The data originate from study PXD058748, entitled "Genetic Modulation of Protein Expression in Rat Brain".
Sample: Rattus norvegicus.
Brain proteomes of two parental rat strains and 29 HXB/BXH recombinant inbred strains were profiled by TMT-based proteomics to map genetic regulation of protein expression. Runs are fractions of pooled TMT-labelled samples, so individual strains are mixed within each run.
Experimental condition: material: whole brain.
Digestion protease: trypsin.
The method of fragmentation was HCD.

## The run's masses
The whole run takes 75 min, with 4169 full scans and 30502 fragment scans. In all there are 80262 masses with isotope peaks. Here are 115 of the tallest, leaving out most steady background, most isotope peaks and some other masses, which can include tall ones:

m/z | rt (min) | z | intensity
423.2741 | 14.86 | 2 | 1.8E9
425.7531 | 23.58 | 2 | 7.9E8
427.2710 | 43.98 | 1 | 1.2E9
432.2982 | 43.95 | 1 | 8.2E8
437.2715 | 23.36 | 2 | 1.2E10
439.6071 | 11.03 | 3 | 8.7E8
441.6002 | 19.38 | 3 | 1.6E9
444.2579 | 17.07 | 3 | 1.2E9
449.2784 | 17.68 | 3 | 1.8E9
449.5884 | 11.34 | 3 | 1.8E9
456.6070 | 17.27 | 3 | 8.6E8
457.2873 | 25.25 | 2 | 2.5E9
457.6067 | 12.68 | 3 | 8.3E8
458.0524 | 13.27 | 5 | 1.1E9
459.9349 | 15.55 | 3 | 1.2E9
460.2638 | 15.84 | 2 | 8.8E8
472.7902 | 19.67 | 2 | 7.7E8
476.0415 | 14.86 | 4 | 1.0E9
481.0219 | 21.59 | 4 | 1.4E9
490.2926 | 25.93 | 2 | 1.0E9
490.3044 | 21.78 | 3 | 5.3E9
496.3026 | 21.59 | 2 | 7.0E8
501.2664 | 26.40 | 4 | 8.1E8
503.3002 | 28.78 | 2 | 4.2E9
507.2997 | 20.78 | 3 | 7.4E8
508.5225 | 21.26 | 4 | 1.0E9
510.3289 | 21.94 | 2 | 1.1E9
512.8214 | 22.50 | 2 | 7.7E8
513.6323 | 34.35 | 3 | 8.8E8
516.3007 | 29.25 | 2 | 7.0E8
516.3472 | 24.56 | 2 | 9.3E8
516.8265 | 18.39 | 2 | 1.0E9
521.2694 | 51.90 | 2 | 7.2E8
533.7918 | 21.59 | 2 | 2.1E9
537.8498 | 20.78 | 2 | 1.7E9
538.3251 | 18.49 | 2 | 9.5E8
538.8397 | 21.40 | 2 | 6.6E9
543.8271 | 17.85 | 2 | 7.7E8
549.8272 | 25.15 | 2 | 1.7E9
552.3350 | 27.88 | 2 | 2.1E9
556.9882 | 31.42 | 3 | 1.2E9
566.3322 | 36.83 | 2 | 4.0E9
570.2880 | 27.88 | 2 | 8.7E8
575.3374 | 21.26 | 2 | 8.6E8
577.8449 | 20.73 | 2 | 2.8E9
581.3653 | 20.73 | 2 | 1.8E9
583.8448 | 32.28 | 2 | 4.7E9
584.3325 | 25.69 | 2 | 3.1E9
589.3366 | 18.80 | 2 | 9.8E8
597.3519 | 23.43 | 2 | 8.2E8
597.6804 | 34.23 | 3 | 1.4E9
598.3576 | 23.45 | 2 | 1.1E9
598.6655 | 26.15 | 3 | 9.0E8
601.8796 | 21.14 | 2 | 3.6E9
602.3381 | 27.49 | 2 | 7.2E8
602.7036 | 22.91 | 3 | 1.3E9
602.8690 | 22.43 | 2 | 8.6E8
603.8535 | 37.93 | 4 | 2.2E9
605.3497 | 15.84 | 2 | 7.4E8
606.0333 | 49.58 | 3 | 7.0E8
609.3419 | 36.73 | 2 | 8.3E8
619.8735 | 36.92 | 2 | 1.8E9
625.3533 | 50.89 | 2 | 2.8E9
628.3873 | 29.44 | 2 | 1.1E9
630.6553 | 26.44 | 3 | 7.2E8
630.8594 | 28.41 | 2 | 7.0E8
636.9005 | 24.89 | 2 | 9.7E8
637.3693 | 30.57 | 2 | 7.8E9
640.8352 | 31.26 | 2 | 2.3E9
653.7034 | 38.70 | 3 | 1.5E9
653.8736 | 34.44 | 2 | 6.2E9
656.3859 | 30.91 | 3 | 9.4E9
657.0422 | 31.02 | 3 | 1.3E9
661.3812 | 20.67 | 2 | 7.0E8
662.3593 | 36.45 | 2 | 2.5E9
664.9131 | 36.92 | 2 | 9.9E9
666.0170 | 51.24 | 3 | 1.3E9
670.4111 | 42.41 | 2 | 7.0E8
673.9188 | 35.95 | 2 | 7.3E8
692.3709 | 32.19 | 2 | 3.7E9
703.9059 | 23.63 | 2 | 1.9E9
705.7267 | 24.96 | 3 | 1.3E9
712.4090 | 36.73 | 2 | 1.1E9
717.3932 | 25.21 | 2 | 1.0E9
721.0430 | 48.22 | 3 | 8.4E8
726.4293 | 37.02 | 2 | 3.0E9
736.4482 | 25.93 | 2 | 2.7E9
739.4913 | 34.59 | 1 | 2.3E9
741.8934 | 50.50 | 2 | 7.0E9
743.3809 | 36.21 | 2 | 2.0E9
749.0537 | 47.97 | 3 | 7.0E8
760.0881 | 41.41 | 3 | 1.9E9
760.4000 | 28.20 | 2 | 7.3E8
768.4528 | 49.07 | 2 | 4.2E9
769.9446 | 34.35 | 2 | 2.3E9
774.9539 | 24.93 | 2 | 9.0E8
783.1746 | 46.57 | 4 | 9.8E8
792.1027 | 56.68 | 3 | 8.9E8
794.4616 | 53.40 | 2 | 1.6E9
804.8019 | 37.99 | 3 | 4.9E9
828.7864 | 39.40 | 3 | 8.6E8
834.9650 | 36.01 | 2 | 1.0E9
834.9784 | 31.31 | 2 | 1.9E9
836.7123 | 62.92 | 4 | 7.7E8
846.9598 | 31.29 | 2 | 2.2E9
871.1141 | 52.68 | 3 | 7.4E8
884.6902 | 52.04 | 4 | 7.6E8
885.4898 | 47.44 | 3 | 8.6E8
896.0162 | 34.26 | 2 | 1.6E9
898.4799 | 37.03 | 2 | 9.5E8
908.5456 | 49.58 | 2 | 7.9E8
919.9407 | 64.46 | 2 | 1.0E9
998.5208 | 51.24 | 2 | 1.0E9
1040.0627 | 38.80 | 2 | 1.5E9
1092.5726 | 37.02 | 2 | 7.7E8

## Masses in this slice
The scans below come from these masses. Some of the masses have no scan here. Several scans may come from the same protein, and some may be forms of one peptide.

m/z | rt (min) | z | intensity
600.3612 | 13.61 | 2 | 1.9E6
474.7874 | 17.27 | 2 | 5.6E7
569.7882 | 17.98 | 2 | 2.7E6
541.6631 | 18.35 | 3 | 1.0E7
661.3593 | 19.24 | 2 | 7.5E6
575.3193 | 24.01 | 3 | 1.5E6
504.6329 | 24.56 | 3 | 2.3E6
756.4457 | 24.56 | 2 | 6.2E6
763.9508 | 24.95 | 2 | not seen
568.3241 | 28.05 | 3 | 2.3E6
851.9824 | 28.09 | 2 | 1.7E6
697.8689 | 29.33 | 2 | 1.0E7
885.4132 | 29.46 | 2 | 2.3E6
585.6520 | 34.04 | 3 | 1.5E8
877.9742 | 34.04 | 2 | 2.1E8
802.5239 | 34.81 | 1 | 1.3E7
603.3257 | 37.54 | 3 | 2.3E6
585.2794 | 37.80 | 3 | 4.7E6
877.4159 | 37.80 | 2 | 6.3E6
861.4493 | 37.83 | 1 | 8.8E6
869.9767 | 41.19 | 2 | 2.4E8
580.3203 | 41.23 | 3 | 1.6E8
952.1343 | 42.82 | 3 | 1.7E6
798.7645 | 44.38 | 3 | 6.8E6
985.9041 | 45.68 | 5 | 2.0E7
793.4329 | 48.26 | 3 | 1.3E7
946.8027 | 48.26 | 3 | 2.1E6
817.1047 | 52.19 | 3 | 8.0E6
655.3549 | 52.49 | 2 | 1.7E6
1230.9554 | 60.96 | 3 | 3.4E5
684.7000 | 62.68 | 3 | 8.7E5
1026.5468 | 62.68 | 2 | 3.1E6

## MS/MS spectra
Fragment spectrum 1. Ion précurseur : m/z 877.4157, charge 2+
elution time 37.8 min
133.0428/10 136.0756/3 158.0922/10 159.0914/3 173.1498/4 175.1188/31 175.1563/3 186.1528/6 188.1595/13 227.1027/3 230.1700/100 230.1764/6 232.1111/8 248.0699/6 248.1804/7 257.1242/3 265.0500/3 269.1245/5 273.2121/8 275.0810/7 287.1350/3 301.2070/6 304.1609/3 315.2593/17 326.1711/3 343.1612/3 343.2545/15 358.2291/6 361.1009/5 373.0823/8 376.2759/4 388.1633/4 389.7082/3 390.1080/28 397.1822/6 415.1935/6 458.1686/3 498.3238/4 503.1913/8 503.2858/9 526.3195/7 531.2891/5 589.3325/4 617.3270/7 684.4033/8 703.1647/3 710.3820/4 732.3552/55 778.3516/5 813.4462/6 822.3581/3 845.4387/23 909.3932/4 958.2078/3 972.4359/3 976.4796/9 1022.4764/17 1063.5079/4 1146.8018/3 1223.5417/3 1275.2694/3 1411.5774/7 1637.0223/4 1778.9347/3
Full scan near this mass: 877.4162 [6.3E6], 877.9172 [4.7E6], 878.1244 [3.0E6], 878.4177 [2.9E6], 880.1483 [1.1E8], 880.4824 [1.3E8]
Matched peaks: cleaved tag 230.1700 | b4 732.3552 | y1 175.1188 | internal C[Carbamidomethyl]ND 390.1080 | b5 845.4387 | y8 1022.4764 | a1 315.2593 | b1 343.2545 | y1-NH3 158.0922 | immonium C(cam) 133.0428 | b2 503.2858 | b6 976.4796 | internal C[Carbamidomethyl]NDL 503.1913 | internal C[Carbamidomethyl]N 275.0810 | b3 617.3270 | y11 1411.5774 | internal SC[Carbamidomethyl] 248.0699 | y3-NH3 415.1935 | y4 531.2891 | y6 778.3516 | b7 1063.5079 | y7 909.3932 | a3 589.3325 | internal C[Carbamidomethyl]VQ 388.1633 | internal NDL 343.1612 | b8 1223.5417 | y2-NH3 287.1350 | y2 304.1609
Best candidate: [TMT6plex]-LC[Carbamidomethyl]NDLMSC[Carbamidomethyl]VQER (confident, 99%)
Protein: Protein kinase C and casein kinase substrate in neurons protein 1 (Pacsin1, Q9Z0W5)

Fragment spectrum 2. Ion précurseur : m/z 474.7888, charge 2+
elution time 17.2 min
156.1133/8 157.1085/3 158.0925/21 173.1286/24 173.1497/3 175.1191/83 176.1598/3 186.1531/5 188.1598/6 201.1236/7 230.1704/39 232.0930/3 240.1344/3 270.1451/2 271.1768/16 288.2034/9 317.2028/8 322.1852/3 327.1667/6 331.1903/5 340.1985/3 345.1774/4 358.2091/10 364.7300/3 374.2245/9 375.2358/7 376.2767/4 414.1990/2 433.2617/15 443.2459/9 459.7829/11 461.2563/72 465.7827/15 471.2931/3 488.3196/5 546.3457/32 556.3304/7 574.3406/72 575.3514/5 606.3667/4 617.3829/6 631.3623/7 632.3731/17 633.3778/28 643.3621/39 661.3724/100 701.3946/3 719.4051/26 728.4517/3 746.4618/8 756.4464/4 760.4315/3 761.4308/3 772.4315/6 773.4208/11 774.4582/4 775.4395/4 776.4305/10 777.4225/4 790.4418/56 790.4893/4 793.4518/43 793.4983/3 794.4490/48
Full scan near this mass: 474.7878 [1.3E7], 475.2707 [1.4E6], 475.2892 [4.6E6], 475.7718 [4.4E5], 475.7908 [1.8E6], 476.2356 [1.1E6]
Matched peaks: b5 661.3724 | y1 175.1191 | b3 461.2563 | b4 574.3406 | b5-H2O 643.3621 | cleaved tag 230.1704 | a4 546.3457 | a5 633.3778 | internal SL-CO 173.1286 | y1-NH3 158.0925 | y6 632.3731 | y2-NH3 271.1768 | p-H2O^2 465.7827 | a3 433.2617 | y3-NH3 358.2091 | y2 288.2034 | b2 374.2245 | b3-H2O 443.2459 | b1 317.2028 | a6 746.4618 | internal SL 201.1236 | y3 375.2358 | b4-H2O 556.3304 | y4 488.3196 | y5 575.3514 | b6-H2O 756.4464 | internal GSLS 345.1774 | b6 774.4582 | y1-H2O 157.1085 | y4-NH3 471.2931
Best candidate: [TMT6plex]-SGSLSIR (probable, 85%) or [TMT6plex]-SGSLSLR (unlikely, 10%)
Protein: RAS protein activator like 1 (Rasal1, D3ZHY9)

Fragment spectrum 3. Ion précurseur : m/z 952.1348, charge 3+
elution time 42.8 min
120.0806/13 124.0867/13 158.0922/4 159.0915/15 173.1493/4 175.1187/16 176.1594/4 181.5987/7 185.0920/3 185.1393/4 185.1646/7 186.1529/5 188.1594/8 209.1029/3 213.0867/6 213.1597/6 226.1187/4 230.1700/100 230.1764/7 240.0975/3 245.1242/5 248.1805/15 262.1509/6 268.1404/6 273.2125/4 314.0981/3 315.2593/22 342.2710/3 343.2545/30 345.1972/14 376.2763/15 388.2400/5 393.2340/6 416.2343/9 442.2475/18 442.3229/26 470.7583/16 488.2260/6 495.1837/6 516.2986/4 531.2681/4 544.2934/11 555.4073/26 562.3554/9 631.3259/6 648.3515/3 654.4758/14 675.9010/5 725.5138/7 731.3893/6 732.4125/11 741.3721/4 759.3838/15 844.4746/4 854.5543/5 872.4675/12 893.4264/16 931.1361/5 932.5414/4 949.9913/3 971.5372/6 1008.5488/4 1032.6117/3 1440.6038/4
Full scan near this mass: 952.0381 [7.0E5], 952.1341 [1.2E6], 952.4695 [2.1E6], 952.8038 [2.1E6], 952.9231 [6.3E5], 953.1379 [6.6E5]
Matched peaks: cleaved tag 230.1700 | b1 343.2545 | b2 442.3229 | b3 555.4073 | a1 315.2593 | y7-CH4SO 893.4264 | y1 175.1187 | immonium W 159.0915 | b4 654.4758 | immonium F 120.0806 | b5 725.5138 | y2 262.1509 | b10^2 675.9010 | y2-NH3 245.1242 | b6 854.5543 | y1-NH3 158.0922 | y12-CH4SO 1440.6038 | y4-CH4SO 531.2681
Best candidate: [TMT6plex]-IVLVAEQRPDSSEEDSFQWM[Oxidation]SR (probable, 90%)
Protein: Disco-interacting protein 2 homolog A (Dip2a, F1LZ43)
Likely also present: [TMT6plex]-DAQSQLVLQEWK[TMT6plex], 2+, precursor 952.04. Ions: y1 376.2763 | b2 416.2343 | b3 544.2934 | y2 562.3554 | b4 631.3259 | b5 759.3838 | b6 872.4675 | y5 932.5414 | b7 971.5372

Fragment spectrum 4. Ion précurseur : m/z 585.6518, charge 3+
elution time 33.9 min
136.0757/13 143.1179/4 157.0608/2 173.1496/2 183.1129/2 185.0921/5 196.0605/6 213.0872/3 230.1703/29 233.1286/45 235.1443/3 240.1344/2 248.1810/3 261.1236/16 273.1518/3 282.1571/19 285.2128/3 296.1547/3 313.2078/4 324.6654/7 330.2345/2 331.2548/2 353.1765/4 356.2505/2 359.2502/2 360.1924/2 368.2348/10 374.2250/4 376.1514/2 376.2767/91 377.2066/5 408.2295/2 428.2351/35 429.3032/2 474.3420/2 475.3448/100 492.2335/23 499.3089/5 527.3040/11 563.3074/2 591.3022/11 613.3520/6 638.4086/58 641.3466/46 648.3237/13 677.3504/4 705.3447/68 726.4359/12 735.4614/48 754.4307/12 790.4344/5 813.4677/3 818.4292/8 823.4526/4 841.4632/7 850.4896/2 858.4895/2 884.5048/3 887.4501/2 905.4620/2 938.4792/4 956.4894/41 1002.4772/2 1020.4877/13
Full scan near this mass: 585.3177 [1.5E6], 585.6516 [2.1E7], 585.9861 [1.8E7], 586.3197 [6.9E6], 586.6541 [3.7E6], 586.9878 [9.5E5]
Matched peaks: y2 475.3448 | y1 376.2767 | b5 705.3447 | y3 638.4086 | y4 735.4614 | b5-CH4SO 641.3466 | internal PY-CO 233.1286 | b8-CH4SO 956.4894 | b2-CH4SO 428.2351 | cleaved tag 230.1703 | b2 492.2335 | internal PY 261.1236 | b8 1020.4877 | immonium Y 136.0757 | b4 648.3237 | b6-CH4SO 754.4307 | b3 591.3022 | b3-CH4SO 527.3040 | y4^2 368.2348 | b6 818.4292 | b7-CH4SO 841.4632 | b1 377.2066 | a6 790.4344 | internal DP-CO 185.0921 | a5 677.3504 | internal DP 213.0872 | internal DPY 376.1514 | b7 905.4620 | y5 850.4896 | y1-NH3 359.2502 | b7-H2O 887.4501 | a3 563.3074 | internal PYV 360.1924 | b8-H2O 1002.4772
Best candidate: [TMT6plex]-M[Oxidation]DVGGLSDPYVK[TMT6plex] (confident, 99%)
Protein: Synaptotagmin-1 (Syt1, P21707) (or a close relative)

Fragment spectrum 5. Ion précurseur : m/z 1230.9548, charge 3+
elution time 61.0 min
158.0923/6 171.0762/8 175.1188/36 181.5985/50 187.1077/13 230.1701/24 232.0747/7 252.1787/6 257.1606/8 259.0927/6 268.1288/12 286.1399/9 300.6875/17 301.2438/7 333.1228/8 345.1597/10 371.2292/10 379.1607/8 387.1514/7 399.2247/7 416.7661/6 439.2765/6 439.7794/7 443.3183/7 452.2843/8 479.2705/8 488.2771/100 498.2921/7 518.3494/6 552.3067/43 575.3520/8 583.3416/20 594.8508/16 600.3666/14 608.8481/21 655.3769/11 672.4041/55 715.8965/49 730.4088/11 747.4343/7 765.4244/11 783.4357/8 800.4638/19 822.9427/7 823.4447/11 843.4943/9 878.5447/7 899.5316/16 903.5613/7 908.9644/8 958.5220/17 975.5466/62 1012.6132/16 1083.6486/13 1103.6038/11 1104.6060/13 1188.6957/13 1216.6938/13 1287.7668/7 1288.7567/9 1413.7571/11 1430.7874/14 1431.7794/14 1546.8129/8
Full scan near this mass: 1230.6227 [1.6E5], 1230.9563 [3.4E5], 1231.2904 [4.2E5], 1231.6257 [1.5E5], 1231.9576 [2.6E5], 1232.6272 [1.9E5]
Matched peaks: b6^2 488.2771 | b6 975.5466 | y6 672.4041 | b10^2 715.8965 | b7^2 552.3067 | y1 175.1188 | cleaved tag 230.1701 | b8^2 608.8481 | b3-NH3 583.3416 | y7 800.4638 | b6-NH3 958.5220 | b3^2 300.6875 | y8 899.5316 | y9 1012.6132 | b3 600.3666 | b10+i 1431.7794 | b10 1430.7874 | a8 1188.6957 | b7+i 1104.6060 | y10 1083.6486 | b8 1216.6938 | internal PST-H2O 268.1288 | b10-NH3 1413.7571 | b12^2+i 823.4447 | b11^2 765.4244 | b7 1103.6038 | b4-NH3 730.4088 | y6-NH3 655.3769 | internal C[Carbamidomethyl]AL 345.1597 | internal PST 286.1399 | b5-NH3 843.4943 | b6-H2O^2 479.2705 | y5 575.3520 | internal TC[Carbamidomethyl]A 333.1228 | y7-NH3 783.4357 | y2-NH3 257.1606 | b14^2 908.9644 | internal PSTI 399.2247 | internal DVDG 387.1514 | internal PSTIV 498.2921 | b4 747.4343 | b12^2 822.9427 | a1 301.2438 | internal C[Carbamidomethyl]A 232.0747 | y1-NH3 158.0923 | internal EE 259.0927
Best candidate: [TMT6plex]-VRDFLDQLVDVDGDEEAGGSTC[Carbamidomethyl]ALVQPSTIVR (confident, 99%)
Protein: RAS protein activator like 1 (Rasal1, D3ZHY9)

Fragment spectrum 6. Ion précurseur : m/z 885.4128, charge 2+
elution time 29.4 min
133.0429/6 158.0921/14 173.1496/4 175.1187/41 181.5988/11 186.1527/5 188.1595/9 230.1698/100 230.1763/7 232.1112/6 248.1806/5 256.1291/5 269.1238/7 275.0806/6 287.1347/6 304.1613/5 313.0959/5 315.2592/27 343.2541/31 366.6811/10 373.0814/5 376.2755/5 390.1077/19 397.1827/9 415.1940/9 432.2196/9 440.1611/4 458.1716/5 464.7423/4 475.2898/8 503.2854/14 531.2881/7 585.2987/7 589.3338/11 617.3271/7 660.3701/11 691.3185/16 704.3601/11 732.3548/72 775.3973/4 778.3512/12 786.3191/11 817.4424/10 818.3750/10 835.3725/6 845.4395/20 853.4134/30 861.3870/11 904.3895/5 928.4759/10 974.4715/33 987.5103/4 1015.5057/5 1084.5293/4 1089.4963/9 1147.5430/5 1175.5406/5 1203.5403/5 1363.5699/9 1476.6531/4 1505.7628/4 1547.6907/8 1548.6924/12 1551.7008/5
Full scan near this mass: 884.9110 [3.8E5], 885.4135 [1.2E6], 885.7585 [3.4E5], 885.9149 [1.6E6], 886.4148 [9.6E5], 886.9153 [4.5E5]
Against scan 1, the neutral mass is about 15.99 Da heavier. Recurring here: that scan's b2, b3, b4, b5, y1, y2, y4 and y6.
Matched peaks: cleaved tag 230.1698 | b4 732.3548 | y1 175.1187 | b6-H2O 974.4715 | b1 343.2541 | p-CH4SO^2 853.4134 | a1 315.2592 | b5 845.4395 | internal C[Carbamidomethyl]ND 390.1077 | y5 691.3185 | y1-NH3 158.0921 | b2 503.2854 | y6 778.3512 | y7-CH4SO 861.3870 | a3 589.3338 | a4 704.3601 | a5 817.4424 | b6-CH4SO 928.4759 | y11-CH4SO 1363.5699 | y9-CH4SO 1089.4963 | y3 432.2196 | y3-NH3 415.1940 | a2 475.2898 | b3 617.3271 | y4 531.2881 | internal C[Carbamidomethyl]N 275.0806 | y2-NH3 287.1347 | immonium C(cam) 133.0429 | y2 304.1613 | b7-CH4SO 1015.5057 | y10-CH4SO 1203.5403 | b8-CH4SO 1175.5406
Best candidate: [TMT6plex]-LC[Carbamidomethyl]NDLM[Oxidation]SC[Carbamidomethyl]VQER (confident, 99%)
Protein: Protein kinase C and casein kinase substrate in neurons protein 1 (Pacsin1, Q9Z0W5)

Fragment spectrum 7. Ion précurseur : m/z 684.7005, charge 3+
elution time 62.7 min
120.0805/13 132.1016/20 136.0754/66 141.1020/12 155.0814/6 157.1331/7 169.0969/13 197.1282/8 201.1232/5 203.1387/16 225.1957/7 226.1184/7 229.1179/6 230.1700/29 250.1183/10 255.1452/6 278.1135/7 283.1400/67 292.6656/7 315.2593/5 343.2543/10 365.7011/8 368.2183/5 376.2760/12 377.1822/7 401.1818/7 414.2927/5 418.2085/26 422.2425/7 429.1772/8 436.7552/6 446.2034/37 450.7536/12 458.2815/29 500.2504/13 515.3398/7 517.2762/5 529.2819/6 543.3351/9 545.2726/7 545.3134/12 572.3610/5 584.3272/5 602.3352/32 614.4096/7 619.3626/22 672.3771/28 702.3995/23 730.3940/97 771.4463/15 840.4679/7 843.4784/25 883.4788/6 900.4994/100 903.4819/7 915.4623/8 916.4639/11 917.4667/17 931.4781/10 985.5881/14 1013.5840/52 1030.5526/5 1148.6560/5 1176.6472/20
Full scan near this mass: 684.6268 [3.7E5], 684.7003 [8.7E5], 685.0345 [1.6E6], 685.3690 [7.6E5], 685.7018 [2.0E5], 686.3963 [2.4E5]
Matched peaks: b7 900.4994 | b5 730.3940 | internal PAN 283.1400 | immonium Y 136.0754 | b8 1013.5840 | internal YPAN 446.2034 | b4 602.3352 | cleaved tag 230.1700 | b2 458.2815 | b6 843.4784 | a5 702.3995 | y1 132.1016 | b9 1176.6472 | y2 203.1387 | a8 985.5881 | internal PA 169.0969 | internal PA-CO 141.1020 | b3 545.3134 | b1 343.2543 | internal NY-CO 250.1183 | internal NY 278.1135 | internal NYV 377.1822 | internal PANYV 545.2726 | internal VE 229.1179 | b7-NH3 883.4788 | a9 1148.6560 | internal VE-CO 201.1232 | a1 315.2593 | b4-H2O 584.3272
Best candidate: [TMT6plex]-LDSGQLGLYPANYVEAI (confident, 99%)
Protein: Protein kinase C and casein kinase substrate in neurons protein 1 (Pacsin1, Q9Z0W5)

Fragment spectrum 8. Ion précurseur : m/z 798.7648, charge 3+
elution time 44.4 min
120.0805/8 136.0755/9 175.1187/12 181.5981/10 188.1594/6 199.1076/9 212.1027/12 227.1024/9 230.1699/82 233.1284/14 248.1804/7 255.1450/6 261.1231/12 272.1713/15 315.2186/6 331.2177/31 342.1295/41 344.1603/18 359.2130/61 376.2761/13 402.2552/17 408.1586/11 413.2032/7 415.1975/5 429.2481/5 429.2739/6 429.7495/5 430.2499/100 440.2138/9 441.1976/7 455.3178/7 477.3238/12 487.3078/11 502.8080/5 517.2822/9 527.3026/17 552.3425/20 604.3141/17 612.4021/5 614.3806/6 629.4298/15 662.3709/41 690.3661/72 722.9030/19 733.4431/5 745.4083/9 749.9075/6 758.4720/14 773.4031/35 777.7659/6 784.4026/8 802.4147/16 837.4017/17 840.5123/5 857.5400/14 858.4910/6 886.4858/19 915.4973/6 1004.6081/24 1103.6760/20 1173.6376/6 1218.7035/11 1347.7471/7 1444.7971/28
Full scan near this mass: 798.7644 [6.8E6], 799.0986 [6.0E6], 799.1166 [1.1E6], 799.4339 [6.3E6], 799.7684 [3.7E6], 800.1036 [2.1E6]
Matched peaks: b2 430.2499 | cleaved tag 230.1699 | b4 690.3661 | b1 359.2130 | internal PED 342.1295 | a4 662.3709 | b5-CH4SO 773.4031 | a1 331.2177 | y10 1444.7971 | y6 1004.6081 | y7^2 552.3425 | y7 1103.6760 | b6-CH4SO 886.4858 | y10^2 722.9030 | b5 837.4017 | a2 402.2552 | b3 527.3026 | y2 272.1713 | y3 629.4298 | y4 758.4720 | internal PY-CO 233.1284 | y5 857.5400 | internal PY 261.1231 | y1 175.1187 | y8 1218.7035 | internal EK[TMT6plex] 487.3078 | internal PYM[Oxidation] 408.1586 | internal PE 227.1024 | immonium Y 136.0755 | internal PE-CO 199.1076 | immonium F 120.0805 | internal PEDV 441.1976 | y9 1347.7471 | internal K[TMT6plex]P 455.3178 | y3^2 315.2186 | y2-NH3 255.1450 | y5^2 429.2739 | y3-NH3 612.4021 | y6^2 502.8080 | internal FVEK[TMT6plex] 733.4431 | y5-NH3 840.5123
Best candidate: [TMT6plex]-EAPYM[Oxidation]LPEDVFVEK[TMT6plex]PR (confident, 99%)
Protein: EFR3 homolog B (Efr3b, A0A8I5ZM57)

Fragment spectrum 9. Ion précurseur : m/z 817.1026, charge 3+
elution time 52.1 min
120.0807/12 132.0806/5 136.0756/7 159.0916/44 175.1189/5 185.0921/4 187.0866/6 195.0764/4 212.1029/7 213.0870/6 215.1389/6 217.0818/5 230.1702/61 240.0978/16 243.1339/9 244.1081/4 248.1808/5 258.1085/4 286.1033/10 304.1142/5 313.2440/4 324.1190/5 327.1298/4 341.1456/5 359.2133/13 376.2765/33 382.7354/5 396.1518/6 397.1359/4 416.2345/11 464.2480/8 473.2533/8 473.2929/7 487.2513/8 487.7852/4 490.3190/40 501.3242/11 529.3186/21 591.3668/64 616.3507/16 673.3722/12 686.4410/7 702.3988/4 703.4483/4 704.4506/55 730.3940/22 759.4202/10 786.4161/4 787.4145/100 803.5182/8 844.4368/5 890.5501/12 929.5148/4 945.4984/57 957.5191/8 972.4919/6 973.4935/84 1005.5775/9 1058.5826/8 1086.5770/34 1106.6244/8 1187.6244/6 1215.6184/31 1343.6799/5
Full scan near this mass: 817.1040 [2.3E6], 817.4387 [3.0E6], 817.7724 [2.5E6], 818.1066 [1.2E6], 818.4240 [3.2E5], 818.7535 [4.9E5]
Matched peaks: b7 787.4145 | b8 973.4935 | y3 591.3668 | cleaved tag 230.1702 | a8 945.4984 | y4 704.4506 | immonium W 159.0916 | y2 490.3190 | b9 1086.5770 | y1 376.2765 | b10 1215.6184 | b6 730.3940 | b3 529.3186 | b4 616.3507 | internal EQ-H2O 240.0978 | b1 359.2133 | y6 890.5501 | b5 673.3722 | b2 416.2345 | a3 501.3242 | internal TDS-H2O 286.1033 | a7 759.4202 | internal LE 243.1339 | y7 1005.5775 | a9 1058.5826 | y5 803.5182 | y8 1106.6244 | y2-NH3 473.2929 | y4-H2O 686.4410 | internal LT 215.1389 | a10 1187.6244 | b11 1343.6799 | internal TDS 304.1142 | internal TD 217.0818 | internal EQ 258.1085 | internal GW 244.1081 | a6 702.3988
Best candidate: [TMT6plex]-EGLSGGGWLEQTDSVLTNK[TMT6plex] (confident, 99%)
Protein: WD repeat and FYVE domain-containing protein 3 (Wdfy3, A0A8I6A7K7)

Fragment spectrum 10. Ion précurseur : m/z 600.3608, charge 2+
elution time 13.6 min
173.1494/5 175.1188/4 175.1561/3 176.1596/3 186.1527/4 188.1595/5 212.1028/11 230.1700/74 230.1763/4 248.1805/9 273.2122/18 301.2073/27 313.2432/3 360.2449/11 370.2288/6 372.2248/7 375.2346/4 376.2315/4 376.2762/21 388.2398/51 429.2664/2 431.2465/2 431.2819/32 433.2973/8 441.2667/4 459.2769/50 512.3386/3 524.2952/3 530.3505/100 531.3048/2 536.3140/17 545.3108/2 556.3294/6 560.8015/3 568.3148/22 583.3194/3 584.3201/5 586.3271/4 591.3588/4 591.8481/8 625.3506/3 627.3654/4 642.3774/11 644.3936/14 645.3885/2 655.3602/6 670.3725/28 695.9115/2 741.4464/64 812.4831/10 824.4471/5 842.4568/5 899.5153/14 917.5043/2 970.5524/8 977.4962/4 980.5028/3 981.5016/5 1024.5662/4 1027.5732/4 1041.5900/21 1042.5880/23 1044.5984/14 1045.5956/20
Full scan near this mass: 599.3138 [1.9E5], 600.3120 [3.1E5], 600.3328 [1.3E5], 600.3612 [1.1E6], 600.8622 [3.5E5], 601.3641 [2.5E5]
Matched peaks: y3 530.3505 | cleaved tag 230.1700 | y5 741.4464 | b2 388.2398 | b3 459.2769 | a3 431.2819 | b5 670.3725 | b1 301.2073 | y1 376.2762 | a1 273.2122 | y7 899.5153 | y4 644.3936 | a2 360.2449 | a5 642.3774 | internal PN 212.1028 | y6 812.4831 | p-NH3^2 591.8481 | y2 433.2973 | b4 556.3294 | b2-H2O 370.2288 | b7 824.4471 | b3-H2O 441.2667 | y4-NH3 627.3654 | p-H2O^2 591.3588 | y3-H2O 512.3386
Best candidate: [TMT6plex]-ASAPNPGK[TMT6plex] (confident, 99%)
Protein: RAS protein activator like 1 (Rasal1, D3ZHY9)

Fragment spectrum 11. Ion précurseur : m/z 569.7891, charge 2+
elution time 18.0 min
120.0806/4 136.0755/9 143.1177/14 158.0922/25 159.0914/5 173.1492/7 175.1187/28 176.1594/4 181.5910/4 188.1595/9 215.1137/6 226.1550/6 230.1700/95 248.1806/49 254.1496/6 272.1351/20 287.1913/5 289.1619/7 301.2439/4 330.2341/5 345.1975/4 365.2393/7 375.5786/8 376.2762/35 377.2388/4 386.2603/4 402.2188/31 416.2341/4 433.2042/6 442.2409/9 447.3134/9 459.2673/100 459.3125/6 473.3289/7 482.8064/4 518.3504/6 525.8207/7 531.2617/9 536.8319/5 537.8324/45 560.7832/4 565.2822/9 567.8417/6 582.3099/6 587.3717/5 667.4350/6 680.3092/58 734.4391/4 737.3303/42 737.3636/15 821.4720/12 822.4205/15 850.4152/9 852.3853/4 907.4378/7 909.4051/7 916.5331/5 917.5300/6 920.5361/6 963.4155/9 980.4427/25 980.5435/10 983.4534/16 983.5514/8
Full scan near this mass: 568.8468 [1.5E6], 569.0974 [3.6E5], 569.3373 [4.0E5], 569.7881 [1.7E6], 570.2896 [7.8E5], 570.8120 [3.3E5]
Matched peaks: y5 459.2673 | cleaved tag 230.1700 | b4 680.3092 | b5 737.3303 | b2 402.2188 | y1 175.1187 | y1-NH3 158.0922 | y3-NH3 272.1351 | a6 822.4205 | y7 737.3636 | immonium Y 136.0755 | y5-NH3 442.2409 | b6 850.4152 | b3 565.2822 | b7 907.4378 | y3 289.1619 | y2-NH3 215.1137 | b1 287.1913 | p-H2O^2 560.7832 | y8 852.3853
Best candidate: [TMT6plex]-GDYDGIGGR (confident, 99%)
Protein: RNA helicase (Ddx3x, D4ADE8)

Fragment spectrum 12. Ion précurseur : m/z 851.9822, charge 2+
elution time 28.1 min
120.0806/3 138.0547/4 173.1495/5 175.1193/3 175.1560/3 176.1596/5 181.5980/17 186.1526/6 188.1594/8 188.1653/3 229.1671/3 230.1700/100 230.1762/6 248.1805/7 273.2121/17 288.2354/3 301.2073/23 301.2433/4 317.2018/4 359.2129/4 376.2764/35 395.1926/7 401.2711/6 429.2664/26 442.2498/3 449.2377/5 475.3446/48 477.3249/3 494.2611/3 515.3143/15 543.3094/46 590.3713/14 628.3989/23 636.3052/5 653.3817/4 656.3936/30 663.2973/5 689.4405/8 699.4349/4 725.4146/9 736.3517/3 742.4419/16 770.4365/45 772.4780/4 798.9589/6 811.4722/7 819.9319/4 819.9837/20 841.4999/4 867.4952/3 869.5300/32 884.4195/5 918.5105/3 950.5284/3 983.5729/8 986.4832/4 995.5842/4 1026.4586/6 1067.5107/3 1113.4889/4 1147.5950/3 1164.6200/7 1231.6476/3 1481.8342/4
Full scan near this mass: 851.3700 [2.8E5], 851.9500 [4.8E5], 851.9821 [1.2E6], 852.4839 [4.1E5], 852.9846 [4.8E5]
Matched peaks: cleaved tag 230.1700 | y2 475.3446 | b3 543.3094 | b5 770.4365 | y1 376.2764 | y6-CH4SO 869.5300 | b4 656.3936 | b2 429.2664 | a4 628.3989 | b1 301.2073 | p-CH4SO^2 819.9837 | a1 273.2121 | a5 742.4419 | a3 515.3143 | y3 590.3713 | y7-CH4SO 983.5729 | y4 689.4405 | b9-CH4SO 1164.6200 | a2 401.2711 | y5-CH4SO 772.4780 | b6 867.4952 | b7-CH4SO 950.5284
Best candidate: [TMT6plex]-AQNLNPM[Oxidation]VDVK[TMT6plex] (confident, 99%)
Protein: SUMO-activating enzyme subunit 1 (Sae1, Q6AXQ0)

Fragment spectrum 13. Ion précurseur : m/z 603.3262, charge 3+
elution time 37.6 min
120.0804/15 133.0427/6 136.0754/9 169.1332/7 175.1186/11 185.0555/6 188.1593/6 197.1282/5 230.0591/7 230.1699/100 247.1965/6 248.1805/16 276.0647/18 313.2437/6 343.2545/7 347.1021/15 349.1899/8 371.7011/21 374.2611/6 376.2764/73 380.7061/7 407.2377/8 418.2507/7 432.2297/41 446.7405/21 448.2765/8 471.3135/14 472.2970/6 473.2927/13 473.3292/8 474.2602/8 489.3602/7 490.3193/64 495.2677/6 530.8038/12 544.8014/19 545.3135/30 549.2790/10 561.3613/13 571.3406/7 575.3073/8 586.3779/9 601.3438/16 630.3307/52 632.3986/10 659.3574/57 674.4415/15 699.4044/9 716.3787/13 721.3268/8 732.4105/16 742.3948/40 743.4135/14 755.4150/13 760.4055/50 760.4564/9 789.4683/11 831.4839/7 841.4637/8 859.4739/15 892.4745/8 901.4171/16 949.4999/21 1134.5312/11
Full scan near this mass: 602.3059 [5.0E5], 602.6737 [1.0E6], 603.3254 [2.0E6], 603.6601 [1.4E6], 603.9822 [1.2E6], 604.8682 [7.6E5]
Matched peaks: cleaved tag 230.1699 | y1 376.2764 | y2 490.3193 | b4 659.3574 | b5 760.4055 | b2 432.2297 | b5-H2O 742.3948 | b3 545.3135 | y6 949.4999 | internal C[Carbamidomethyl]D 276.0647 | a5 732.4105 | y4 674.4415 | internal C[Carbamidomethyl]DA 347.1021 | b6 859.4739 | y2-NH3 473.2927 | y5 789.4683 | b8 1134.5312 | y3-NH3 586.3779 | b6-H2O 841.4637 | y8^2 575.3073 | a6 831.4839 | immonium C(cam) 133.0427
Best candidate: [TMT6plex]-SDLNTVC[Carbamidomethyl]DALNK[TMT6plex] (confident, 99%)
Protein: Tryptophan 5-hydroxylase 2 (Tph2, Q8CGU9)

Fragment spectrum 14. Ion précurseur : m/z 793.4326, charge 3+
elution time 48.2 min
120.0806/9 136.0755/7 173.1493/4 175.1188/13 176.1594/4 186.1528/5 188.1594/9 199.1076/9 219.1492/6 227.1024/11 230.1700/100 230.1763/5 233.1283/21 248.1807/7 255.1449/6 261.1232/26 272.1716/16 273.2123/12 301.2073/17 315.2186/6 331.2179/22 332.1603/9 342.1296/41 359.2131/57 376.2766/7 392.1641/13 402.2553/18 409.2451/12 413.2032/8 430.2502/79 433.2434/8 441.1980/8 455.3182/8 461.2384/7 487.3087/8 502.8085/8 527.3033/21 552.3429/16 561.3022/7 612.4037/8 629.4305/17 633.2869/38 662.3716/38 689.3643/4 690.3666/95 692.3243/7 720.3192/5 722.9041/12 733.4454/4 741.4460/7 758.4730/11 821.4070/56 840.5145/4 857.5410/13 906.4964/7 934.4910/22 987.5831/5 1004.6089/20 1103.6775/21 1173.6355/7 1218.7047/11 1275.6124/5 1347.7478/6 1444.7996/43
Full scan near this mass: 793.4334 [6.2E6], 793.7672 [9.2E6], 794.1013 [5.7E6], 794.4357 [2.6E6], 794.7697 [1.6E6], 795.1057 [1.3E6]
Relative to scan 8, this peptide measures about 16.00 Da lighter. Shared peaks include scan 8's y6, y6^2, y7, y7^2, y8, y9, y10 and y10^2. Shifted by that mass: scan 8's b5 to 821.4070.
Matched peaks: cleaved tag 230.1700 | b4 690.3666 | b2 430.2502 | b1 359.2131 | b5 821.4070 | y10 1444.7996 | internal PED 342.1296 | a4 662.3716 | internal PY 261.1232 | a1 331.2179 | b6 934.4910 | internal PY-CO 233.1283 | y7 1103.6775 | b3 527.3033 | y6 1004.6089 | a2 402.2553 | y3 629.4305 | y2 272.1716 | y7^2 552.3429 | y5 857.5410 | internal PYM 392.1641 | y1 175.1188 | y10^2 722.9041 | y8 1218.7047 | y4 758.4730 | internal PE 227.1024 | internal PE-CO 199.1076 | immonium F 120.0806 | internal APY 332.1603 | internal PEDV 441.1980 | y3-NH3 612.4037 | internal K[TMT6plex]P 455.3182 | internal EK[TMT6plex] 487.3087 | y6^2 502.8085 | internal DVFV 461.2384 | immonium Y 136.0755 | a6 906.4964 | y4-NH3 741.4460 | y3^2 315.2186 | y9 1347.7478 | y2-NH3 255.1449 | y6-NH3 987.5831 | b9 1275.6124 | internal FVEK[TMT6plex] 733.4454 | y5-NH3 840.5145
Best candidate: [TMT6plex]-EAPYMLPEDVFVEK[TMT6plex]PR (confident, 99%)
Protein: EFR3 homolog B (Efr3b, A0A8I5ZM57)

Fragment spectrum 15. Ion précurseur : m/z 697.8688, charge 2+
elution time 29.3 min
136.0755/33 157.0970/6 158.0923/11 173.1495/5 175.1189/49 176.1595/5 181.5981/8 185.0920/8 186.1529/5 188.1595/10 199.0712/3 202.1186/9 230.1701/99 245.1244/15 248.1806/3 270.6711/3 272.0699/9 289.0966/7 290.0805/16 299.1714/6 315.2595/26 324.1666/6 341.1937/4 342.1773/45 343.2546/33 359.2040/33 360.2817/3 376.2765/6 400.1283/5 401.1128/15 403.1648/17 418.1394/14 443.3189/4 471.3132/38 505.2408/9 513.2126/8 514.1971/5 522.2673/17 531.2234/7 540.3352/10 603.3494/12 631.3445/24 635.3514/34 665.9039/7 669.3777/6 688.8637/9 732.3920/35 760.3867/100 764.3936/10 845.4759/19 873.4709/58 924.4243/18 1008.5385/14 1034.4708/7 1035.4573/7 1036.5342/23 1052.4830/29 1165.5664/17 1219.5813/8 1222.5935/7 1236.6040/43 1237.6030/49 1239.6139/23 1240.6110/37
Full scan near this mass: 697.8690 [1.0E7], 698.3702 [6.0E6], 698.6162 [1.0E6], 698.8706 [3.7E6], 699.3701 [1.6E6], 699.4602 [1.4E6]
Matched peaks: b4 760.3867 | cleaved tag 230.1701 | b5 873.4709 | y1 175.1189 | y3-NH3 342.1773 | b2 471.3132 | a4 732.3920 | y5 635.3514 | b1 343.2546 | immonium Y 136.0755 | y3 359.2040 | y8 1052.4830 | a1 315.2595 | b3 631.3445 | b6 1036.5342 | a5 845.4759 | y7 924.4243 | y4 522.2673 | internal C[Carbamidomethyl]EL 403.1648 | internal C[Carbamidomethyl]E 290.0805 | y2-NH3 245.1244 | a6 1008.5385 | internal QC[Carbamidomethyl]E 418.1394 | a3 603.3494 | y1-NH3 158.0923 | y6 764.3936 | y4-NH3 505.2408 | internal C[Carbamidomethyl]E-H2O 272.0699 | p-H2O^2 688.8637 | internal PS 185.0920 | internal QC[Carbamidomethyl]EL 531.2234 | internal QC[Carbamidomethyl] 289.0966 | y8-NH3 1035.4573 | y8-H2O 1034.4708 | internal PS-CO 157.0970 | internal QC[Carbamidomethyl]E-H2O 400.1283 | y3-H2O 341.1937 | a2 443.3189
Best candidate: [TMT6plex]-LQC[Carbamidomethyl]ELYPSR (confident, 99%)
Protein: Disco-interacting protein 2 homolog A (Dip2a, F1LZ43)

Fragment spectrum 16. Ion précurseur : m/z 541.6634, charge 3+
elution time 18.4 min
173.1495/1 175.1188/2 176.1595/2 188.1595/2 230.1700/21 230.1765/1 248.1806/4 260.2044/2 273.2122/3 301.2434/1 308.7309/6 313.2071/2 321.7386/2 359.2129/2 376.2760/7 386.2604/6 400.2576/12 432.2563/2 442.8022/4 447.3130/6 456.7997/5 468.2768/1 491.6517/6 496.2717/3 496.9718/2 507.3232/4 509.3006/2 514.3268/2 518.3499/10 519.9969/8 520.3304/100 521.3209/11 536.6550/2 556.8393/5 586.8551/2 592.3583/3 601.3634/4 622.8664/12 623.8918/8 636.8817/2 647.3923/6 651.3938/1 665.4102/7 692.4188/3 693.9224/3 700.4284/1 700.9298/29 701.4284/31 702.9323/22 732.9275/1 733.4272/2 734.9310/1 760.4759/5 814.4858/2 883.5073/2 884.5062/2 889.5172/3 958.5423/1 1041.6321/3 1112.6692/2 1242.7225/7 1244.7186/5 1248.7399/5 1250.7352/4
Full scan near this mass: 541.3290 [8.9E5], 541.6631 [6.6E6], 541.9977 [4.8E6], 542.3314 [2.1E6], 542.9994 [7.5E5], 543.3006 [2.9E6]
Matched peaks: p-CH4SO^3 520.3304 | cleaved tag 230.1700 | y3 518.3499 | y7^2 623.8918 | y1 376.2760 | y2 447.3130 | y4 647.3923 | y5 760.4759 | b5-CH4SO 1041.6321 | y6 889.5172 | b6-CH4SO 1112.6692 | b3^2 432.2563
Best candidate: [TMT6plex]-M[Oxidation]K[TMT6plex]ELEAAK[TMT6plex] (probable, 90%)
Protein: Protein kinase C and casein kinase substrate in neurons protein 1 (Pacsin1, Q9Z0W5)

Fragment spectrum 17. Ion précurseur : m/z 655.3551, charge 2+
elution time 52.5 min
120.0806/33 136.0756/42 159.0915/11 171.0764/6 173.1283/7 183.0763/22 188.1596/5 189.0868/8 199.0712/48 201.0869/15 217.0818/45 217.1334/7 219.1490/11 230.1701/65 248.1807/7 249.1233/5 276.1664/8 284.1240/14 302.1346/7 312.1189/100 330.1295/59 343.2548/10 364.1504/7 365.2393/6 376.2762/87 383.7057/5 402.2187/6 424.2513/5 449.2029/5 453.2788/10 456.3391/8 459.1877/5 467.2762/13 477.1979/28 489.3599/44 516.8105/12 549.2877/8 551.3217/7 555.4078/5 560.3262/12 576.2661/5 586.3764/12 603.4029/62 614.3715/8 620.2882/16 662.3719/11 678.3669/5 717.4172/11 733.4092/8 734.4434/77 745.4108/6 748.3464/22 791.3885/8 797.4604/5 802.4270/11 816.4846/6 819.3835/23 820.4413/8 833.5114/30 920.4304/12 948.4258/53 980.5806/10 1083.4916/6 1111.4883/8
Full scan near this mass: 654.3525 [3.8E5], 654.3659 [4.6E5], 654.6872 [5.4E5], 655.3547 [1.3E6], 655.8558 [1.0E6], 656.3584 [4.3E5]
Matched peaks: b3-H2O 312.1189 | y1 376.2762 | y4 734.4434 | cleaved tag 230.1701 | y3 603.4029 | b3 330.1295 | internal SE-H2O 199.0712 | internal SE 217.0818 | y2 489.3599 | immonium F 120.0806 | y5 833.5114 | b4 477.1979 | b2-H2O 183.0763 | b2 201.0869 | y3-NH3 586.3764 | y4-NH3 717.4172 | y6 980.5806 | internal SE-CO 189.0868 | internal SEF 364.1504 | a3 302.1346 | y5-NH3 816.4846 | a4 449.2029 | b5 576.2661 | b4-H2O 459.1877
Best candidate: [Acetyl]-ASEFVMNLK[TMT6plex] (confident, 99%)
Protein: Similar to 9230105E10Rik protein (Trim5, F7FKX1)

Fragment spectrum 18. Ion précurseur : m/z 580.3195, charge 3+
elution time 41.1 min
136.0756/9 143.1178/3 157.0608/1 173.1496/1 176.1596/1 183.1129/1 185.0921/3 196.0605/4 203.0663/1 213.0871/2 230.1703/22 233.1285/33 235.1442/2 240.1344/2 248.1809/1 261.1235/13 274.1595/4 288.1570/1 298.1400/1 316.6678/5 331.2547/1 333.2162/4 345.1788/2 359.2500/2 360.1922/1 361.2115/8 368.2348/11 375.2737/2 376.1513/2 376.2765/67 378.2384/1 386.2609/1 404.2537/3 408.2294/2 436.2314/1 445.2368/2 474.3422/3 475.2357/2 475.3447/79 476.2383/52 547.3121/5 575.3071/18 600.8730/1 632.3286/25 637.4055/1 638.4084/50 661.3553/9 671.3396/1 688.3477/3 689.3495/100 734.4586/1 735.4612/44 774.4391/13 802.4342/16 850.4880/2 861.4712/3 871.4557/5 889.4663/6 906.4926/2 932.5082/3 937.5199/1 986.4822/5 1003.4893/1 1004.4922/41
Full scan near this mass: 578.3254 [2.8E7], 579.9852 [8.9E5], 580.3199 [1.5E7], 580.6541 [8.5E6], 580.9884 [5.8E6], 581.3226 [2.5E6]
Compared with scan 4, this peptide measures about 16.00 Da lighter. The peaks in common include scan 4's y1, y2, y3, y4, y4^2 and y5. Moved by the same mass: scan 4's b1 to 361.2115, b2 to 476.2383, b3 to 575.3071, b4 to 632.3286, b5 to 689.3495.
Matched peaks: b5 689.3495 | y2 475.3447 | y1 376.2765 | b2 476.2383 | y3 638.4084 | y4 735.4612 | b8 1004.4922 | internal PY-CO 233.1285 | b4 632.3286 | cleaved tag 230.1703 | b3 575.3071 | b6 802.4342 | a6 774.4391 | internal PY 261.1235 | y4^2 368.2348 | a5 661.3553 | immonium Y 136.0756 | b1 361.2115 | b7 889.4663 | b7-H2O 871.4557 | b8-H2O 986.4822 | a3 547.3121 | a1 333.2162 | internal DP-CO 185.0921 | a7 861.4712 | y5 850.4880 | internal DPY 376.1513 | internal DP 213.0871 | y1-NH3 359.2500 | y6 937.5199 | internal PYV 360.1922 | b5-H2O 671.3396 | internal SD 203.0663
Best candidate: [TMT6plex]-MDVGGLSDPYVK[TMT6plex] (confident, 99%)
Protein: Synaptotagmin-1 (Syt1, P21707) (or a close relative)

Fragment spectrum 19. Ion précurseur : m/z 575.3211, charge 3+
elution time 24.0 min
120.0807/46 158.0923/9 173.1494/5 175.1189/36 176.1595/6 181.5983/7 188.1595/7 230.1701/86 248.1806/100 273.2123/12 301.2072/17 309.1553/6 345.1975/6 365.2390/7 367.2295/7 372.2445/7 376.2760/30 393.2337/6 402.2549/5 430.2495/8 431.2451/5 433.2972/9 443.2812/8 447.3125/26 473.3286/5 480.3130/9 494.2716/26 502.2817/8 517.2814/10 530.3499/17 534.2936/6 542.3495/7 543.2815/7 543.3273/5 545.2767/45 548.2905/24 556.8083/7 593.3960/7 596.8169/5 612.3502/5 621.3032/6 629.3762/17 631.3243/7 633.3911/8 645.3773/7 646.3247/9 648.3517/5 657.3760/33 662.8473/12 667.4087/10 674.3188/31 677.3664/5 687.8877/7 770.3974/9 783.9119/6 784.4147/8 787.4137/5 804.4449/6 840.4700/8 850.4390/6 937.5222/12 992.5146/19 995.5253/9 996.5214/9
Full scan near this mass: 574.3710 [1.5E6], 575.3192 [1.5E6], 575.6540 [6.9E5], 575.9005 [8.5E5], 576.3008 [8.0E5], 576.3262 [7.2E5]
Matched peaks: cleaved tag 230.1701 | immonium F 120.0807 | y1 175.1189 | b8^2 548.2905 | y5 629.3762 | y8 937.5222 | y1-NH3 158.0923 | b5-NH3 770.3974 | b3 502.2817 | y7 840.4700 | b4 631.3243 | internal PPN 309.1553 | b2 431.2451 | y5-NH3 612.3502 | b9^2 596.8169
Best candidate: [TMT6plex]-SNAERPPNPPLFR (confident, 99%)
Protein: Similar to 9230105E10Rik protein (Trim5, F7FKX1)

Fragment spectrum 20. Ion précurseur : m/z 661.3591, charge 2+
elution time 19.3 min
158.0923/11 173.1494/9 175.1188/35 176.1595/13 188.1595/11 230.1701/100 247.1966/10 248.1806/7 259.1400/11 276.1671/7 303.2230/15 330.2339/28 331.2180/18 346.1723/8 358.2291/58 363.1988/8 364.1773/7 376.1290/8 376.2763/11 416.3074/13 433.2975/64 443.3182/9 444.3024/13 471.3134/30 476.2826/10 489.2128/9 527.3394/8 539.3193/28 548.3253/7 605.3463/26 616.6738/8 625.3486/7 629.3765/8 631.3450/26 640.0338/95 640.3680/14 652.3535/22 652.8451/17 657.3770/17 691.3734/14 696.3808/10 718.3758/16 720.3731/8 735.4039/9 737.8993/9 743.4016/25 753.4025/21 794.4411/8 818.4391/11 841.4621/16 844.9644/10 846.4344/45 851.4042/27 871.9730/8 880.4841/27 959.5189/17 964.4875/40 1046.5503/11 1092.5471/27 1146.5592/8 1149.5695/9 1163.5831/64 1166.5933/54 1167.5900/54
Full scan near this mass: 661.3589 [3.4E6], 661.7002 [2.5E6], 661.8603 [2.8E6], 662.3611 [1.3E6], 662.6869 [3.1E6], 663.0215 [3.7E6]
Matched peaks: cleaved tag 230.1701 | b1 358.2291 | b5 846.4344 | y8 964.4875 | y1 175.1188 | b2 471.3134 | a1 330.2339 | y7 851.4042 | b3 631.3450 | p-H2O^2 652.3535 | p-NH3^2 652.8451 | b6 959.5189 | b4 718.3758 | y6 691.3734 | a5 818.4391 | y2-NH3 259.1400 | b7 1046.5503 | y1-NH3 158.0923 | y4 476.2826 | a2 443.3182 | internal IC[Carbamidomethyl]SQ 489.2128 | y3-NH3 346.1723 | y3 363.1988 | internal C[Carbamidomethyl]SQ 376.1290 | y2 276.1671
Best candidate: [TMT6plex]-QIC[Carbamidomethyl]SQLSTR (confident, 99%)
Protein: RAB GTPase activating protein 1-like (Rabgap1l, A0A8I6AXS5)

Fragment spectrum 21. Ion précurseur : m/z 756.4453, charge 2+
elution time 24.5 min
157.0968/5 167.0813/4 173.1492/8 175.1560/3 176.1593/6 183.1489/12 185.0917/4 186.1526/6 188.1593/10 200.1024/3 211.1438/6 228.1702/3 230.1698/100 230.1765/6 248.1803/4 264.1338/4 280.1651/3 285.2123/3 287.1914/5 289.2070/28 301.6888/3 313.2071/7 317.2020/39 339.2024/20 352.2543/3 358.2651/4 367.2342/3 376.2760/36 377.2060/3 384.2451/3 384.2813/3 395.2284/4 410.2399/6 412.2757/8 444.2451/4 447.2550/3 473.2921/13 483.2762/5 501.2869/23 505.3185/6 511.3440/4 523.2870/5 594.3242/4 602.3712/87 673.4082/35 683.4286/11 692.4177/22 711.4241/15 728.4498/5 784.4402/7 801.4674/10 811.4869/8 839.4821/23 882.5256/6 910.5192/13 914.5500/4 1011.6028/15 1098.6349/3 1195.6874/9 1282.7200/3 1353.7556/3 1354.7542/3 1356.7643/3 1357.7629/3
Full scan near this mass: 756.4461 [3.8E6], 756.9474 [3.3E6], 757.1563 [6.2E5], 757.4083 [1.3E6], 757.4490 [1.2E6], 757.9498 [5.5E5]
Matched peaks: cleaved tag 230.1698 | y3 602.3712 | b1 317.2020 | y1 376.2760 | y4 673.4082 | a1 289.2070 | b3 501.2869 | b6 839.4821 | internal PLQ 339.2024 | b5 711.4241 | y7 1011.6028 | a3 473.2921 | b7 910.5192 | internal PL-CO 183.1489 | a5 683.4286 | y5 801.4674 | y9 1195.6874 | a6 811.4869 | y5-NH3 784.4402 | internal PLQA 410.2399 | a7 882.5256 | internal PL 211.1438 | y2 505.3185 | internal PSPLQ 523.2870 | internal PS-CO 157.0968 | b3-H2O 483.2762 | y1-H2O 358.2651 | internal PSPL 395.2284 | internal PS 185.0917 | y6 914.5500 | internal PSPLQA 594.3242 | internal PS-H2O 167.0813 | y8 1098.6349 | internal QA 200.1024
Best candidate: [TMT6plex]-SPSPLQAPEK[TMT6plex] (confident, 99%)
Protein: EFR3 homolog B (Efr3b, A0A8I5ZM57)

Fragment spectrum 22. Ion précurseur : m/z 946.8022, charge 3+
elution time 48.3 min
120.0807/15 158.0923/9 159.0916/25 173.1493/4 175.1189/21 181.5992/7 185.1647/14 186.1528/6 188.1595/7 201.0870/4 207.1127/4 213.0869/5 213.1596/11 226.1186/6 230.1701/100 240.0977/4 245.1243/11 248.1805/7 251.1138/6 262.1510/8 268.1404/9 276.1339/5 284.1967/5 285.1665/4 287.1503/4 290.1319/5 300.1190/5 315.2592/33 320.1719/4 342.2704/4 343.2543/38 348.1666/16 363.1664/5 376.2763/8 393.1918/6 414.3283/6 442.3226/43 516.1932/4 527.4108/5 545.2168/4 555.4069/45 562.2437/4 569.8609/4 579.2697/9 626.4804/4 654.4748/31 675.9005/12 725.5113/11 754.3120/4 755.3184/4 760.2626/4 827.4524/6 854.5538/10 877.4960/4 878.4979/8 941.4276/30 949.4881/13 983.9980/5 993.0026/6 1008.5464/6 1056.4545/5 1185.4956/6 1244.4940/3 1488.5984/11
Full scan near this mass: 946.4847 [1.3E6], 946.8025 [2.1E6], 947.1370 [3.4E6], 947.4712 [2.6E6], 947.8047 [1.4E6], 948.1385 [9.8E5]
Against scan 3, this peptide measures about 16.00 Da lighter. Shared peaks include scan 3's b2, b3, b4, b5, b6, b10^2, y1 and y2.
Matched peaks: cleaved tag 230.1701 | b3 555.4069 | b2 442.3226 | b1 343.2543 | a1 315.2592 | b4 654.4748 | y7 941.4276 | immonium W 159.0916 | y1 175.1189 | immonium F 120.0807 | internal VL-CO 185.1647 | b15^2 949.4881 | b10^2 675.9005 | internal VL 213.1596 | b5 725.5113 | y12 1488.5984 | y2-NH3 245.1243 | b6 854.5538 | y1-NH3 158.0923 | y4 579.2697 | y2 262.1510 | y9 1185.4956 | y3 393.1918 | b13^2 827.4524 | b16^2 993.0026 | a2 414.3283 | internal FQ 276.1339 | y8 1056.4545 | internal LVA 284.1967 | internal PD 213.0869 | internal PDS 300.1190 | internal SFQ 363.1664 | a3 527.4108 | b16-H2O^2 983.9980 | y4-NH3 562.2437 | internal AE 201.0870 | internal QR 285.1665 | a4 626.4804 | b8^2 569.8609 | internal PDSSE 516.1932
Best candidate: [TMT6plex]-IVLVAEQRPDSSEEDSFQWMSR (confident, 99%)
Protein: Disco-interacting protein 2 homolog A (Dip2a, F1LZ43)

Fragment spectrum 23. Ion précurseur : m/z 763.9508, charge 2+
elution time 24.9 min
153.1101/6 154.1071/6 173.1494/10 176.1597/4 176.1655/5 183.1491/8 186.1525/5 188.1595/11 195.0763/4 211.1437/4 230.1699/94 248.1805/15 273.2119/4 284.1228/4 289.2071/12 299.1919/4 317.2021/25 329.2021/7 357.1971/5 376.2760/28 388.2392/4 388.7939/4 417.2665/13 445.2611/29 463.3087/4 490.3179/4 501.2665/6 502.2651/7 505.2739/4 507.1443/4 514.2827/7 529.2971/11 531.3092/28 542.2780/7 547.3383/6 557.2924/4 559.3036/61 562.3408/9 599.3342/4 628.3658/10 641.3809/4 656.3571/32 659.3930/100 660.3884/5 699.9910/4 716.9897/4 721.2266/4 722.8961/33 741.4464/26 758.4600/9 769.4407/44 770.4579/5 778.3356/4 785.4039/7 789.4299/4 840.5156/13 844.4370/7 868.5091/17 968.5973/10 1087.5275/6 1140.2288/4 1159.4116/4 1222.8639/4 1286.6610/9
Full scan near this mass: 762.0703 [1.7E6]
Matched peaks: y4 659.3930 | cleaved tag 230.1699 | b3 559.3036 | b5 769.4407 | b4 656.3571 | b2 445.2611 | a3 531.3092 | y1 376.2760 | a5 741.4464 | b1 317.2021 | b6 868.5091 | a6 840.5156 | a2 417.2665 | a1 289.2071 | a4 628.3658 | y7 968.5973 | y3 562.3408 | y5 758.4600 | internal PL-CO 183.1491 | b3-NH3 542.2780 | y4-H2O 641.3809 | internal PL 211.1437 | internal PGE 284.1228
Best candidate: [TMT6plex]-SQNPLVPGEK[TMT6plex] (confident, 99%)
Protein: ubiquitinyl hydrolase 1 (Usp53, D3ZYY9)

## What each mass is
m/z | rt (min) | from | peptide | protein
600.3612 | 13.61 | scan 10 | [TMT6plex]-ASAPNPGK[TMT6plex] | Rasal1
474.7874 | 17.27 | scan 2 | [TMT6plex]-SGSLSIR | Rasal1
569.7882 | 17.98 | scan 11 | [TMT6plex]-GDYDGIGGR | Ddx3x
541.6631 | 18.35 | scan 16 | [TMT6plex]-M[Oxidation]K[TMT6plex]ELEAAK[TMT6plex] | Pacsin1
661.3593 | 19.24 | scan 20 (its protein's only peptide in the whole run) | [TMT6plex]-QIC[Carbamidomethyl]SQLSTR | Rabgap1l (rests on one peptide)
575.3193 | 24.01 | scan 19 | [TMT6plex]-SNAERPPNPPLFR | Trim5
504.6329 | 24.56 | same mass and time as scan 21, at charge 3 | [TMT6plex]-SPSPLQAPEK[TMT6plex] | Efr3b
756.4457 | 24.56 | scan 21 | [TMT6plex]-SPSPLQAPEK[TMT6plex] | Efr3b
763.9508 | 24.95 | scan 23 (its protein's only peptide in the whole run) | [TMT6plex]-SQNPLVPGEK[TMT6plex] | Usp53 (rests on one peptide)
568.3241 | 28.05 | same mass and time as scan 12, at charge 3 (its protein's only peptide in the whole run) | [TMT6plex]-AQNLNPM[Oxidation]VDVK[TMT6plex] | Sae1 (rests on one peptide)
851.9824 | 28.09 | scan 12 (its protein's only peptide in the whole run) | [TMT6plex]-AQNLNPM[Oxidation]VDVK[TMT6plex] | Sae1 (rests on one peptide)
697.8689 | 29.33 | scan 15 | [TMT6plex]-LQC[Carbamidomethyl]ELYPSR | Dip2a
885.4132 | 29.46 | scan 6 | [TMT6plex]-LC[Carbamidomethyl]NDLM[Oxidation]SC[Carbamidomethyl]VQER | Pacsin1
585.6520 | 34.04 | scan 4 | [TMT6plex]-M[Oxidation]DVGGLSDPYVK[TMT6plex] | Syt1 (or a close relative)
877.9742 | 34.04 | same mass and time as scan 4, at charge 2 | [TMT6plex]-M[Oxidation]DVGGLSDPYVK[TMT6plex] | Syt1 (or a close relative)
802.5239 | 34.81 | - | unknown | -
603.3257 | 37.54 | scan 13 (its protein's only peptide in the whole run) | [TMT6plex]-SDLNTVC[Carbamidomethyl]DALNK[TMT6plex] | Tph2 (rests on one peptide)
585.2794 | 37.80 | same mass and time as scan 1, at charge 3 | [TMT6plex]-LC[Carbamidomethyl]NDLMSC[Carbamidomethyl]VQER | Pacsin1
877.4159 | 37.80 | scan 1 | [TMT6plex]-LC[Carbamidomethyl]NDLMSC[Carbamidomethyl]VQER | Pacsin1
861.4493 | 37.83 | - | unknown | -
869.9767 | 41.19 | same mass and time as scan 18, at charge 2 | [TMT6plex]-MDVGGLSDPYVK[TMT6plex] | Syt1 (or a close relative)
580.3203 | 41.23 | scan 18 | [TMT6plex]-MDVGGLSDPYVK[TMT6plex] | Syt1 (or a close relative)
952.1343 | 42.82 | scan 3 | [TMT6plex]-IVLVAEQRPDSSEEDSFQWM[Oxidation]SR | Dip2a
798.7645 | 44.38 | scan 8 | [TMT6plex]-EAPYM[Oxidation]LPEDVFVEK[TMT6plex]PR | Efr3b
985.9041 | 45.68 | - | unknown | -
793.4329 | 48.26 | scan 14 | [TMT6plex]-EAPYMLPEDVFVEK[TMT6plex]PR | Efr3b
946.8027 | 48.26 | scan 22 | [TMT6plex]-IVLVAEQRPDSSEEDSFQWMSR | Dip2a
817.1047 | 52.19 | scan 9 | [TMT6plex]-EGLSGGGWLEQTDSVLTNK[TMT6plex] | Wdfy3
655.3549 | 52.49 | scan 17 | [Acetyl]-ASEFVMNLK[TMT6plex] | Trim5
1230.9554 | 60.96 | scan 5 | [TMT6plex]-VRDFLDQLVDVDGDEEAGGSTC[Carbamidomethyl]ALVQPSTIVR | Rasal1
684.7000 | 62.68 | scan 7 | [TMT6plex]-LDSGQLGLYPANYVEAI | Pacsin1
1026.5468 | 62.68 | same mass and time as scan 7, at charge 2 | [TMT6plex]-LDSGQLGLYPANYVEAI | Pacsin1

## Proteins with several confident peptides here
- Scans 1, 6, 7 and 16: 3 peptides of Protein kinase C and casein kinase substrate in neurons protein 1 (Pacsin1, Q9Z0W5). These scans cover residues 35-46, 147-154 and 425-441 of its 441 residues.
- Scans 2, 5 and 10: 3 peptides of RAS protein activator like 1 (Rasal1, D3ZHY9). These scans cover residues 4-10, 537-568 and 670-677 of its 801 residues.
- Scans 3, 15 and 22: 2 peptides of Disco-interacting protein 2 homolog A (Dip2a, F1LZ43). These scans cover residues 845-866 and 1171-1179 of its 1571 residues.
- Scans 8, 14 and 21: 2 peptides of EFR3 homolog B (Efr3b, A0A8I5ZM57). These scans cover residues 214-223 and 626-641 of its 817 residues.
- Scans 17 and 19: 2 peptides of Similar to 9230105E10Rik protein (Trim5, F7FKX1). These scans cover residues 2-10 and 382-394 of its 511 residues.